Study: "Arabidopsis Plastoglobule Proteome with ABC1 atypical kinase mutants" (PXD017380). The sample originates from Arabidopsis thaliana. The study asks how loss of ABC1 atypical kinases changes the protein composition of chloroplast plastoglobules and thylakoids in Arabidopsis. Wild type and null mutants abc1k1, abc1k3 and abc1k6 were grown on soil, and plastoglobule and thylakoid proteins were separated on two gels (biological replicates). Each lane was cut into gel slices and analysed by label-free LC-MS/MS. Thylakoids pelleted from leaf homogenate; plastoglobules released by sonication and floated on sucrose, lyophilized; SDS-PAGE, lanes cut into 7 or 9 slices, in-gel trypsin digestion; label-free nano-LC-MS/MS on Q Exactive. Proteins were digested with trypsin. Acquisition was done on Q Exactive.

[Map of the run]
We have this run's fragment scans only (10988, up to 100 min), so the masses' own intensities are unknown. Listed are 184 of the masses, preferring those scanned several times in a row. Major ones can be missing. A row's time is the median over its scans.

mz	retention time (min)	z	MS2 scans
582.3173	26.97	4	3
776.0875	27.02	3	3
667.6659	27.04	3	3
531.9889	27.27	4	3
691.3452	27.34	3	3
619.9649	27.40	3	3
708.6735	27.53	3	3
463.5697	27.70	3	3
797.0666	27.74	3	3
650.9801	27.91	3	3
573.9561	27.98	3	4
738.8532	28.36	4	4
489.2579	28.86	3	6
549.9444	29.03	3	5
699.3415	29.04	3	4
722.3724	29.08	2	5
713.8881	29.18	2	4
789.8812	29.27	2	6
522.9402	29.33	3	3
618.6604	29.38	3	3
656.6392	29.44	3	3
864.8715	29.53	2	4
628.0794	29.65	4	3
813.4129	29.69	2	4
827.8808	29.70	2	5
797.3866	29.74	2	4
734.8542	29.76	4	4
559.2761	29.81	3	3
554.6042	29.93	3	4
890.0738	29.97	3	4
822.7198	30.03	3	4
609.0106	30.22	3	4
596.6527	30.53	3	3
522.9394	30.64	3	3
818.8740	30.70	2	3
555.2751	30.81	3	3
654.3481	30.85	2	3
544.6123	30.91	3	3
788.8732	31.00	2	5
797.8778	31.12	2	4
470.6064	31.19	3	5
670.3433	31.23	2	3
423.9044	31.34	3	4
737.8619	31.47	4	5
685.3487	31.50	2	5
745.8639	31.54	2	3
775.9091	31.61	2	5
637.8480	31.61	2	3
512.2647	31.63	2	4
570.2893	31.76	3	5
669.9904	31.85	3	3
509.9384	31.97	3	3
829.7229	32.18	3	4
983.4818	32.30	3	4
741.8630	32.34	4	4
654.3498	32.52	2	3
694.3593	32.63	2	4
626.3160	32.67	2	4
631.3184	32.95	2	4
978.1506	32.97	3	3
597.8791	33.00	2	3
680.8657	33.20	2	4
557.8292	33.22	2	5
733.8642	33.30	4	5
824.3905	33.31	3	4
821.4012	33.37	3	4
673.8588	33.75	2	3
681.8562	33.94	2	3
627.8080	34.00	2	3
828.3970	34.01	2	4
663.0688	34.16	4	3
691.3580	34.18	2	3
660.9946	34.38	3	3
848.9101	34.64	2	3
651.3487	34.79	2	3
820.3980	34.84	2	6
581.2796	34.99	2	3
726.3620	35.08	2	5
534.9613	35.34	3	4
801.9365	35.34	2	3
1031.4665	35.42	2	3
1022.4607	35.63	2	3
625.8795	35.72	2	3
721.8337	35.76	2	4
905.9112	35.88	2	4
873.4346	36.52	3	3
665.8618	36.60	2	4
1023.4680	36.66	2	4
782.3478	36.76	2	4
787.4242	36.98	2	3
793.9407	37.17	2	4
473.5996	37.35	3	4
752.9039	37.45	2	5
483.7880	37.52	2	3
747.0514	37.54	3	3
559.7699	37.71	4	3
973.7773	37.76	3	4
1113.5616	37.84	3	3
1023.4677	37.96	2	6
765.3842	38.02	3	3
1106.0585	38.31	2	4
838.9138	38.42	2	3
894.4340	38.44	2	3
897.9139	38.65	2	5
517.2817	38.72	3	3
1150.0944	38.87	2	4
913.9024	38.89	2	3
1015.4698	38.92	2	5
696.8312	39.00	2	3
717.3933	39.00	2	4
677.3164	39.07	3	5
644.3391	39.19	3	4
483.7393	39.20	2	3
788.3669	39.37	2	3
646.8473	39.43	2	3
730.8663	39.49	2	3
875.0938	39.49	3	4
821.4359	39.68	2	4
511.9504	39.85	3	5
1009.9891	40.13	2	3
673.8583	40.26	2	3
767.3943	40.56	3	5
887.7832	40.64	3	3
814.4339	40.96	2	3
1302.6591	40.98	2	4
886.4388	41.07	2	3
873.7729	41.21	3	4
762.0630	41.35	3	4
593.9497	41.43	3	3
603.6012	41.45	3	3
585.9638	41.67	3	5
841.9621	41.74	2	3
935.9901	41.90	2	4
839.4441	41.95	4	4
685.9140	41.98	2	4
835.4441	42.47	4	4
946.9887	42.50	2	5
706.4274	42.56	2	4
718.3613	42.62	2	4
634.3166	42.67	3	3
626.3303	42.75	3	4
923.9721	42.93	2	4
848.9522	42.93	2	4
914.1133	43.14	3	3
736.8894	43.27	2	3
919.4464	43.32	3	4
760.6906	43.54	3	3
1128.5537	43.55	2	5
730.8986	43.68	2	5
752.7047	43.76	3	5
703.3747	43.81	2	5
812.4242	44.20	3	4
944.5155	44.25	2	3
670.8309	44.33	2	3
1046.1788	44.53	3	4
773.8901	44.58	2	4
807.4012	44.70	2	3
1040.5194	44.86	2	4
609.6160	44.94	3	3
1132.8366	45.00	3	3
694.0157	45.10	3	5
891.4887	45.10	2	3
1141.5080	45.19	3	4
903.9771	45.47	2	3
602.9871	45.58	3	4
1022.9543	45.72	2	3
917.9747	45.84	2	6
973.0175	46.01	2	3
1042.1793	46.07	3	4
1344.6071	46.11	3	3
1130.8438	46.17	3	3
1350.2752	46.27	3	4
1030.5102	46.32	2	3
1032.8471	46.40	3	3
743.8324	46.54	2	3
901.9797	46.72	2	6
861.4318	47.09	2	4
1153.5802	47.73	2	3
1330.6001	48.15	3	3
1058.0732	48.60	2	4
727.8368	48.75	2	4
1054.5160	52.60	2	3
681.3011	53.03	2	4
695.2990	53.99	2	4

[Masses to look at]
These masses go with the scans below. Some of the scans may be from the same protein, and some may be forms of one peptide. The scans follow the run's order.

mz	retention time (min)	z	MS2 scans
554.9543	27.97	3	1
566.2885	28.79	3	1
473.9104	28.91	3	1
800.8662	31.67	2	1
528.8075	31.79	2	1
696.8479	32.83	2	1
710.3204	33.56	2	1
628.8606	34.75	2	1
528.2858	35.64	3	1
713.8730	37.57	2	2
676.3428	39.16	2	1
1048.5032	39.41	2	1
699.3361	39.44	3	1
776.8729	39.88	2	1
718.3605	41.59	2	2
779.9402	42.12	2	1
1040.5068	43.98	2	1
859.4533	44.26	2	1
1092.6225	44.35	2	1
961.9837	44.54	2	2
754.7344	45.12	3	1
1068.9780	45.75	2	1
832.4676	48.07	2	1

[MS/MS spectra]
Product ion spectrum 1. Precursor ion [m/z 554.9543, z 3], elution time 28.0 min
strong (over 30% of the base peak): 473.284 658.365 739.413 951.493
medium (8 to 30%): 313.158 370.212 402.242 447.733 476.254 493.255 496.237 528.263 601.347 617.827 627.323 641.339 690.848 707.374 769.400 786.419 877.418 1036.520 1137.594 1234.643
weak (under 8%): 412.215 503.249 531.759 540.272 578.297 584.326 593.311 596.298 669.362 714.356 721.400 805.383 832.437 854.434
Candidate sequences: {"DKFHVSYQGQALNR": "99%"}
From: ACT domain-containing protein ACR12 (ACR12, Q9LZ23)
Peak identities:
- y3, 402.242
- y4, 473.284
- y5, 601.347
- y6, 658.365
- y7, 786.419
- y9, 1036.520
- b4, 528.263
- b5, 627.323
- b6, 714.356
- b7, 877.418
- b8²⁺, 503.249
- b9²⁺, 531.759
- y5-NH3, 584.326
- y6-NH3, 641.339
- y7-NH3, 769.400
- GQAL internal, 370.212
Likely co-fragmented peptide: VSGSVPSVPDPGHTTVK (3+), giving y7 739.413, y8 854.434, y9 951.493, y11 1137.594, y12 1234.643

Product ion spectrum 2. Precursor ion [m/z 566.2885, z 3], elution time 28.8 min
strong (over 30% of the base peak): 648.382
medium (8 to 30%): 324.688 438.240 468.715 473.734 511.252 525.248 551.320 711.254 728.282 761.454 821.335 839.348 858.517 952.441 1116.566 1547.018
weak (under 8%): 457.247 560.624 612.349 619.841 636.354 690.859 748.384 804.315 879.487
Candidate sequences: {"AIESNDGKPLPLYQK with an aluminium ion in place of three protons (+23.958 Da); the site is not settled": "40%", "something else": "60%"}
From: Mitochondrial dicarboxylate/tricarboxylate transporter DTC (DTC, Q9C5M0), if the peptide is right
Peak identities:
- y3, 438.240
- y4, 551.320
- y5, 648.382
- y5²⁺, 324.688
- y6, 761.454
- y7, 858.517
- b7, 711.254
- b8, 839.348
- b10²⁺, 525.248
- b8-H2O, 821.335

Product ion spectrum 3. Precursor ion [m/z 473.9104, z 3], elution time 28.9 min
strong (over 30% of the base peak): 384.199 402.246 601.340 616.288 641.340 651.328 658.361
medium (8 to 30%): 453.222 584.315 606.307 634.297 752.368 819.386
Compared with scan 1, the neutral mass is about 243.13 Da lighter. Recurring here: scan 1's y3, y5 and y6. Shifted by that mass: that scan's b5 to 384.199 (b3 here), b7 to 634.297 (b5 here).
Candidate sequences: {"FHVSYQGQALNR": "90%"}
From: ACT domain-containing protein ACR12 (ACR12, Q9LZ23)
Peak identities:
- y3, 402.246
- y5, 601.340
- y6, 658.361
- b3, 384.199
- b5, 634.297
- y5-NH3, 584.315
- y6-NH3, 641.340
- b4-H2O, 453.222
- b5-H2O, 616.288

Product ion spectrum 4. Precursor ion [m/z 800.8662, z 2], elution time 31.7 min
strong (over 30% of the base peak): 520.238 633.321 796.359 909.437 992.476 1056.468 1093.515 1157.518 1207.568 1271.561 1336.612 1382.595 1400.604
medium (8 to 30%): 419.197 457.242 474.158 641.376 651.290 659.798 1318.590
Candidate sequences: {"TVENTM(ox)LM(diox)LTEDR": "90%"}
From: Magnesium protoporphyrin IX methyltransferase, chloroplastic (CHLM, Q9SW18)
Peak identities:
- y4, 520.238
- y5, 633.321
- y6, 796.359
- y7, 909.437
- y8, 1056.468
- y9, 1157.518
- y10, 1271.561
- y11, 1400.604
- y8-CH4SO, 992.476
- y9-CH4SO, 1093.515
- y10-CH4SO, 1207.568
- y11-CH4SO, 1336.612
- y11-H2O, 1382.595

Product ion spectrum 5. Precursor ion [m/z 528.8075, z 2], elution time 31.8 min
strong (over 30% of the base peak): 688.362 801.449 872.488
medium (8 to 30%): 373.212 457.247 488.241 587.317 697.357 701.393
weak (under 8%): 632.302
Candidate sequences: {"AIALTVDTPR": "99%"}
From: Glycolate oxidase 1 (GLO1, Q9LRR9) (or a close relative)
Peak identities:
- y4, 488.241
- y5, 587.317
- y6, 688.362
- y7, 801.449
- y8, 872.488

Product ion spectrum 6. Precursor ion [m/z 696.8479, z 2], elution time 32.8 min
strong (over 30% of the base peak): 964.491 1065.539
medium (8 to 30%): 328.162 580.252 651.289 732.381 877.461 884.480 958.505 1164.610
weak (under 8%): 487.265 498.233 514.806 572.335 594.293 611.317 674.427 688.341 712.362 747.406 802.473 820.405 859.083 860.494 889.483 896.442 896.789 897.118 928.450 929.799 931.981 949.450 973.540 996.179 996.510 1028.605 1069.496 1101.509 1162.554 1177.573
Candidate sequences: {"NNVTSIIAGC(cam)TSR": "99%"}
From: ATP-dependent Clp protease proteolytic subunit 4, chloroplastic (CLPP4, Q94B60)
Peak identities:
- y5, 580.252
- y6, 651.289
- y8, 877.461
- y9, 964.491
- y10, 1065.539
- y11, 1164.610
- b3, 328.162
- b5-H2O, 498.233
- b6-H2O, 611.317
- p-NH3²⁺, 688.341

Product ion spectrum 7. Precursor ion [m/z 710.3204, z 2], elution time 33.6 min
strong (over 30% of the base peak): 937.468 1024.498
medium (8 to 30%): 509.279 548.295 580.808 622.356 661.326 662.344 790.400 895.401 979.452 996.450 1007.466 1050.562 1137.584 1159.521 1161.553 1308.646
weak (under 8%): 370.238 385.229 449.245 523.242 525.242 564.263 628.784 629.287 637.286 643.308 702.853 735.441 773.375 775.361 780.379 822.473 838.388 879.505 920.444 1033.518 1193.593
Candidate sequences: {"YPYTGSLDC(pam)AMK": "70%", "something else": "30%"}
From: Mitochondrial dicarboxylate/tricarboxylate transporter DTC (DTC, Q9C5M0), if the peptide is right
Peak identities:
- y4, 523.242
- y7, 838.388
- y8, 895.401
- y9, 996.450
- y10, 1159.521
- y11²⁺, 628.784
- b4, 525.242
- y11²⁺ 13C, 629.287

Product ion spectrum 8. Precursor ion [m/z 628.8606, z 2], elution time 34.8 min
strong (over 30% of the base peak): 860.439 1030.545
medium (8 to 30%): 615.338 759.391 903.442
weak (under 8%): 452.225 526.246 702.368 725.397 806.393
Candidate sequences: {"LIGLTGSPEEIK": "90%"}
From: Protein SCO1 homolog 1, mitochondrial (HCC1, Q8VYP0)
Peak identities:
- y5, 615.338
- y6, 702.368
- y7, 759.391
- y8, 860.439
- y10, 1030.545

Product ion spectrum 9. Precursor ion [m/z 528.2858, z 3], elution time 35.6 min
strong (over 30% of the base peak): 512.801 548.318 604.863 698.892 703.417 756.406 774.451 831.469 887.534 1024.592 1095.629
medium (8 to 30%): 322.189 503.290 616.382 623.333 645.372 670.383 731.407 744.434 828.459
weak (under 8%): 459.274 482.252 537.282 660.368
Candidate sequences: {"ADGMIAHLASLAEKR": "99%"}
From: Magnesium protoporphyrin IX methyltransferase, chloroplastic (CHLM, Q9SW18)
Peak identities:
- y5, 616.382
- y6, 703.417
- y7, 774.451
- y8, 887.534
- y9, 1024.592
- y9²⁺, 512.801
- y10, 1095.629
- y10²⁺, 548.318
- y11²⁺, 604.863
- y12²⁺, 670.383
- y13²⁺, 698.892
- y14²⁺, 756.406
- IAH internal, 322.189

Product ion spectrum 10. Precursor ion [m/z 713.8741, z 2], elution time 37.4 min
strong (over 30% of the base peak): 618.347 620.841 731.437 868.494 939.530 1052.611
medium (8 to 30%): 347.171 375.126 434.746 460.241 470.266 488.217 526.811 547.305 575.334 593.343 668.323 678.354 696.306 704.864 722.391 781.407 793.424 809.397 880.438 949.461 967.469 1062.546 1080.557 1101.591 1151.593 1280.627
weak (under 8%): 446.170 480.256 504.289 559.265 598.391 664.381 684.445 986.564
Against scan 9, the neutral mass is about 156.10 Da lighter. Shifted by that mass, divided by the ion's charge: scan 9's y6 to 547.305 (y5 here), y7 to 618.347 (y6 here), y8 to 731.437 (y7 here), y9 to 868.494 (y8 here), y9²⁺ to 434.746 (y8²⁺ here).
Candidate sequences: {"ADGMIAHLASLAEK": "99%"}
From: Magnesium protoporphyrin IX methyltransferase, chloroplastic (CHLM, Q9SW18)
Peak identities:
- y5, 547.305
- y6, 618.347
- y7, 731.437
- y8, 868.494
- y8²⁺, 434.746
- y9, 939.530
- y9²⁺, 470.266
- y10, 1052.611
- y10²⁺, 526.811
- y12²⁺, 620.841
- y13²⁺, 678.354
- b4, 375.126
- b5, 488.217
- b6, 559.265
- b7, 696.306
- b8, 809.397
- b9, 880.438
- b10, 967.469
- b11, 1080.557
- b12, 1151.593
- b13, 1280.627
- b10-H2O, 949.461
- b11-H2O, 1062.546
- a7, 668.323
- a8, 781.407
- p-H2O²⁺, 704.864

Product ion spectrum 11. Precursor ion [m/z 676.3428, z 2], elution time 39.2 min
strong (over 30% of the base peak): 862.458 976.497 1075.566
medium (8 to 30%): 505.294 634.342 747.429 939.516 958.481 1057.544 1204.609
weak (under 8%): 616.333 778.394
Candidate sequences: {"FEVNDLESLTGK": "99%"}
From: Magnesium protoporphyrin IX methyltransferase, chloroplastic (CHLM, Q9SW18)
Peak identities:
- y6, 634.342
- y7, 747.429
- y8, 862.458
- y9, 976.497
- y10, 1075.566
- y11, 1204.609
- y6-H2O, 616.333
- y9-H2O, 958.481

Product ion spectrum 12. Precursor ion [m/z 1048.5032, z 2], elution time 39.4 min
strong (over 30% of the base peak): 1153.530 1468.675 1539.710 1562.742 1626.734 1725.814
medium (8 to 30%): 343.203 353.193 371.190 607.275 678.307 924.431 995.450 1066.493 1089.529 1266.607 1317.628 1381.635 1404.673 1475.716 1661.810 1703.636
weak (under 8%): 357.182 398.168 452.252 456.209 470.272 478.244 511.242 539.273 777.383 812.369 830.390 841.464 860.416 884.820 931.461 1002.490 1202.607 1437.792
Candidate sequences: {"EGAIVSASDISAAM(ox)VAEAEMK": "99%"}
From: Magnesium protoporphyrin IX methyltransferase, chloroplastic (CHLM, Q9SW18)
Peak identities:
- y5, 607.275
- y6, 678.307
- y7, 777.383
- y8, 924.431
- y9, 995.450
- y10, 1066.493
- y11, 1153.530
- y12, 1266.607
- y13, 1381.635
- y14, 1468.675
- y15, 1539.710
- y16, 1626.734
- y17, 1725.814
- b4, 371.190
- b9, 830.390
- y8-CH4SO, 860.416
- y9-CH4SO, 931.461
- y10-CH4SO, 1002.490
- y11-CH4SO, 1089.529
- y12-CH4SO, 1202.607
- y14-CH4SO, 1404.673
- y15-CH4SO, 1475.716
- y16-CH4SO, 1562.742
- y17-CH4SO, 1661.810
- b5-H2O, 452.252
- b6-H2O, 539.273
- b9-H2O, 812.369

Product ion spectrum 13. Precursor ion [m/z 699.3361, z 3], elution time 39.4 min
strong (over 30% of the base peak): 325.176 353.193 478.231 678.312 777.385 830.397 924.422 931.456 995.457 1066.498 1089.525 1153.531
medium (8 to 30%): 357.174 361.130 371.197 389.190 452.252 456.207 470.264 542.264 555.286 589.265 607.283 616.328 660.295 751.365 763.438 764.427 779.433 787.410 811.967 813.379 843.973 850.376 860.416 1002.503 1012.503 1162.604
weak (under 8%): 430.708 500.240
The same neutral mass as scan 12, in a different charge state and at about the same time. Shared peaks include that scan's b9, y5, y6, y7, y8, y9, y10 and y11.
Candidate sequences: {"EGAIVSASDISAAM(ox)VAEAEMK": "99%"}
From: Magnesium protoporphyrin IX methyltransferase, chloroplastic (CHLM, Q9SW18)
Peak identities:
- y4, 478.231
- y5, 607.283
- y6, 678.312
- y7, 777.385
- y7²⁺, 389.190
- y8, 924.422
- y9, 995.457
- y10, 1066.498
- y11, 1153.531
- b4, 371.197
- b5, 470.264
- b9, 830.397
- y5-H2O, 589.265
- y6-H2O, 660.295
- y9-CH4SO, 931.456
- y10-CH4SO, 1002.503
- y11-CH4SO, 1089.525
- b5-H2O, 452.252
- b11-H2O, 1012.503

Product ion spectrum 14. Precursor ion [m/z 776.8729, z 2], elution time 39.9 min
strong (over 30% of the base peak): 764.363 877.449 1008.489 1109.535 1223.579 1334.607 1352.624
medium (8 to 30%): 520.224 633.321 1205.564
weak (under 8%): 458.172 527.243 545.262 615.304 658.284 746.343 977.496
Against scan 4, the neutral mass is about 47.99 Da lighter. The peaks in common include that scan's y5. Shifted by that mass: scan 4's y8 to 1008.489, y9 to 1109.535, y10 to 1223.579, y11 to 1352.624.
Candidate sequences: {"TVENTMLMLTEDR": "99%"}
From: Magnesium protoporphyrin IX methyltransferase, chloroplastic (CHLM, Q9SW18)
Peak identities:
- y5, 633.321
- y6, 764.363
- y7, 877.449
- y8, 1008.489
- y9, 1109.535
- y10, 1223.579
- y11, 1352.624
- b5, 545.262
- y10-H2O, 1205.564
- y11-H2O, 1334.607
- b5-H2O, 527.243
- b6-H2O, 658.284

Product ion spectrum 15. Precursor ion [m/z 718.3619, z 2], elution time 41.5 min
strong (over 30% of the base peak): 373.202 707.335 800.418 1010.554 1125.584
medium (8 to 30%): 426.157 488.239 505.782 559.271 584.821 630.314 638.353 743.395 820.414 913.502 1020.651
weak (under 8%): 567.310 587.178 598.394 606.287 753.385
Candidate sequences: {"YFDPLGLAADPEK": "99%"}
From: Chlorophyll a-b binding protein CP29.3, chloroplastic (LHCB4.3, Q9S7W1)
Peak identities:
- y4, 488.239
- y5, 559.271
- y6, 630.314
- y7, 743.395
- y8, 800.418
- y9, 913.502
- y10, 1010.554
- y10²⁺, 505.782
- y11, 1125.584

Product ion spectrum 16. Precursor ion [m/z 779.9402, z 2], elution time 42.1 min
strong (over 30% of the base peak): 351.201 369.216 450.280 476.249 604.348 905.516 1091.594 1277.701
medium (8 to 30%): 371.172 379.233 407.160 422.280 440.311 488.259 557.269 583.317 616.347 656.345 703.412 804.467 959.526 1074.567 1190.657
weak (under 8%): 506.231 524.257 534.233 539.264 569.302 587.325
Candidate sequences: {"APISVWTTVKPFVN": "99%"}
From: Mitochondrial dicarboxylate/tricarboxylate transporter DTC (DTC, Q9C5M0)
Peak identities:
- y4, 476.249
- y5, 604.348
- y6, 703.412
- y7, 804.467
- y8, 905.516
- y9, 1091.594
- y10, 1190.657
- y11, 1277.701
- b4, 369.216
- y5-NH3, 587.325
- y9-NH3, 1074.567
- b4-H2O, 351.201

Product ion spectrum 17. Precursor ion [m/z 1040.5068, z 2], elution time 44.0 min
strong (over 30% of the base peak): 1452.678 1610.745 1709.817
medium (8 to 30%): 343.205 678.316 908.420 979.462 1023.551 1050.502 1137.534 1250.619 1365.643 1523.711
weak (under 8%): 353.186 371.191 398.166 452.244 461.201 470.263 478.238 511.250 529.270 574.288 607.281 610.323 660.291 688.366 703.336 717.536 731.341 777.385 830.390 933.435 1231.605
Relative to scan 13, the neutral mass is about 15.99 Da lighter. The peaks in common include that scan's b4, b5, b9, y4, y5, y6 and y7. Moved by the same mass: that scan's y8 to 908.420, y9 to 979.462, y10 to 1050.502, y11 to 1137.534.
Candidate sequences: {"EGAIVSASDISAAMVAEAEMK": "99%"}
From: Magnesium protoporphyrin IX methyltransferase, chloroplastic (CHLM, Q9SW18)
Peak identities:
- y4, 478.238
- y5, 607.281
- y6, 678.316
- y7, 777.385
- y8, 908.420
- y9, 979.462
- y10, 1050.502
- y11, 1137.534
- y12, 1250.619
- y13, 1365.643
- y14, 1452.678
- y15, 1523.711
- y16, 1610.745
- y17, 1709.817
- b4, 371.191
- b5, 470.263
- b9, 830.390
- b4-H2O, 353.186
- b7-H2O, 610.323

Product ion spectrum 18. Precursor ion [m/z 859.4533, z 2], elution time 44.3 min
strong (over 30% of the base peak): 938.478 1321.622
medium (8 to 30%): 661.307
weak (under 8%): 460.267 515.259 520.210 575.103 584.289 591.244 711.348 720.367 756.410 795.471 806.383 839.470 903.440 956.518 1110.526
Candidate sequences: {"LALVPNGDPSGLFFDR": "90%"}
From: T1N6.22 protein (T1N6.22, Q9LQ75)
Peak identities:
- y4, 584.289
- y8, 938.478
- y10, 1110.526
- y12, 1321.622

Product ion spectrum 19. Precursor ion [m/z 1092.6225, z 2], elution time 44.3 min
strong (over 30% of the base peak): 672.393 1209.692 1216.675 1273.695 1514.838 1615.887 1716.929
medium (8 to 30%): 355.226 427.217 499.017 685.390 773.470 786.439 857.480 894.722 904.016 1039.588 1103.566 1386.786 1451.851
Candidate sequences: {"ILAGLTTGALGIM(ox)VANPTDLVK": "90%"}
From: Mitochondrial uncoupling protein 1 (PUMP1, O81845)
Peak identities:
- y6, 672.393
- y7, 786.439
- y8, 857.480
- y10, 1103.566
- y11, 1216.675
- y12, 1273.695
- y13, 1386.786
- y15, 1514.838
- y16, 1615.887
- y17, 1716.929
- y10-CH4SO, 1039.588
- y12-CH4SO, 1209.692
- y13-NH3²⁺, 685.390

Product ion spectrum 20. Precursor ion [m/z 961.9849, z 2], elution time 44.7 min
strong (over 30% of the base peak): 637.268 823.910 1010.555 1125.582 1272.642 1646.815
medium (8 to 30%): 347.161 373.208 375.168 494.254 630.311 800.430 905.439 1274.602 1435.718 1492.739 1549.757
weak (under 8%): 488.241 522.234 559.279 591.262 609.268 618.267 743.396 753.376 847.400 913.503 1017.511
Relative to scan 15, the neutral mass is about 487.25 Da heavier. Recurring here: scan 15's y5, y6, y7, y9, y10 and y11.
Candidate sequences: {"IYPGGYFDPLGLAADPEK": "99%"}
From: Chlorophyll a-b binding protein CP29.3, chloroplastic (LHCB4.3, Q9S7W1)
Peak identities:
- y3, 373.208
- y5, 559.279
- y6, 630.311
- y7, 743.396
- y9, 913.503
- y10, 1010.555
- y11, 1125.582
- y12, 1272.642
- y14, 1492.739
- y15, 1549.757
- y16, 1646.815
- y16²⁺, 823.910
- y17²⁺, 905.439
- b14, 1435.718
- YPGG internal, 375.168
- PGGYF internal, 522.234
- PGGYFD internal, 637.268

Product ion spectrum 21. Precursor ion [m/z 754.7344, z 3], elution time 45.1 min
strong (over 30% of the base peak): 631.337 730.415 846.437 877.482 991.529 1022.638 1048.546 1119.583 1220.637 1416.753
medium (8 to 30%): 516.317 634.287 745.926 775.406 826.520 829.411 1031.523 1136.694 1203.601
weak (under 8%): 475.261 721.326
Candidate sequences: {"IVLDGYNAPVTAGNFVDLVER": "99%"}
From: Peptidyl-prolyl cis-trans isomerase CYP38, chloroplastic (CYP38, Q9SSA5)
Peak identities:
- y4, 516.317
- y5, 631.337
- y6, 730.415
- y7, 877.482
- y8, 991.529
- y9, 1048.546
- y10, 1119.583
- y11, 1220.637
- y13, 1416.753
- b7, 775.406
- b8, 846.437
- y9-NH3, 1031.523
- y11-NH3, 1203.601
- b8-NH3, 829.411
- FVDL internal, 475.261

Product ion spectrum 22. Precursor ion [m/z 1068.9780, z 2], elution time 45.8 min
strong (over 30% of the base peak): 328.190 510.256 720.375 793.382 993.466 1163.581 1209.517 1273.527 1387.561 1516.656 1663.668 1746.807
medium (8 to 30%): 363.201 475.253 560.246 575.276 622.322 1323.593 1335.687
Candidate sequences: {"DLVFFQNGM(ox)M(ox)EPWFESK": "90%"}
From: Nuclear protein (At1g16080, A0A178WL48)
Peak identities:
- y4, 510.256
- y6, 793.382
- y10, 1273.527
- y11, 1387.561
- b3, 328.190
- b4, 475.253
- b5, 622.322
- y10-CH4SO, 1209.517
- EPWF internal, 560.246

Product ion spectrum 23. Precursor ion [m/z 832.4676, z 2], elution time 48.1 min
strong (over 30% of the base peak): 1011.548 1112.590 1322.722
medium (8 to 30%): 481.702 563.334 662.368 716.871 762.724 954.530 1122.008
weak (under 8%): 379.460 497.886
Candidate sequences: {"EVLPITGPFFVAAFR": "90%"}
From: WAT1-related protein At3g02690, chloroplastic (At3g02690, Q93V85)
Peak identities:
- y5, 563.334
- y9, 1011.548
- y10, 1112.590
- y12, 1322.722
- b9, 954.530

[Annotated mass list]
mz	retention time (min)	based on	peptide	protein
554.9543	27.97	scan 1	DKFHVSYQGQALNR	ACR12
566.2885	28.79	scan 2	AIESNDGKPLPLYQK and an aluminium ion in place of three protons (+23.958 Da), position not fixed by the fragments (only a guess)	DTC, if the peptide is right
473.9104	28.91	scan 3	FHVSYQGQALNR	ACR12
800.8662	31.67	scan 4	TVENTM(ox)LM(diox)LTEDR	CHLM
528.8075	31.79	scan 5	AIALTVDTPR	GLO1 (or a close relative)
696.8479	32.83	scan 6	NNVTSIIAGC(cam)TSR	CLPP4
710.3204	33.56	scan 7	YPYTGSLDC(pam)AMK (uncertain)	DTC, if the peptide is right
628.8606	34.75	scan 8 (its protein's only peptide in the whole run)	LIGLTGSPEEIK	HCC1 (rests on one peptide)
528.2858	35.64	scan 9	ADGMIAHLASLAEKR	CHLM
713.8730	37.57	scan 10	ADGMIAHLASLAEK	CHLM
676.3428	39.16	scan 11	FEVNDLESLTGK	CHLM
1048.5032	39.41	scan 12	EGAIVSASDISAAM(ox)VAEAEMK	CHLM
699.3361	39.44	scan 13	EGAIVSASDISAAM(ox)VAEAEMK	CHLM
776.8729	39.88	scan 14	TVENTMLMLTEDR	CHLM
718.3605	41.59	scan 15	YFDPLGLAADPEK	LHCB4.3
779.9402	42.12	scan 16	APISVWTTVKPFVN	DTC
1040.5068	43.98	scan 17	EGAIVSASDISAAMVAEAEMK	CHLM
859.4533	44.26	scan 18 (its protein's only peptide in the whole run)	LALVPNGDPSGLFFDR	T1N6.22 (rests on one peptide)
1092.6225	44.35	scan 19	ILAGLTTGALGIM(ox)VANPTDLVK	PUMP1
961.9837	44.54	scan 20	IYPGGYFDPLGLAADPEK	LHCB4.3
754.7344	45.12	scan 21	IVLDGYNAPVTAGNFVDLVER	CYP38
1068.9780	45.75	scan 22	DLVFFQNGM(ox)M(ox)EPWFESK	Nuclear protein (A0A178WL48)
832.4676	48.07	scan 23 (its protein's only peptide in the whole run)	EVLPITGPFFVAAFR	At3g02690 (rests on one peptide)

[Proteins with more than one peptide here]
- Scans 1 and 3: 2 peptides of ACT domain-containing protein ACR12 (ACR12, Q9LZ23). These scans cover residues 264-277 of its 301 residues.
- Scans 4, 9, 10, 11, 12, 13, 14 and 17: 5 peptides of Magnesium protoporphyrin IX methyltransferase, chloroplastic (CHLM, Q9SW18). These scans cover residues 129-141, 165-185, 198-209 and 227-241 of its 312 residues.
- Scans 15 and 20: 2 peptides of Chlorophyll a-b binding protein CP29.3, chloroplastic (LHCB4.3, Q9S7W1). These scans cover residues 217-234 of its 276 residues.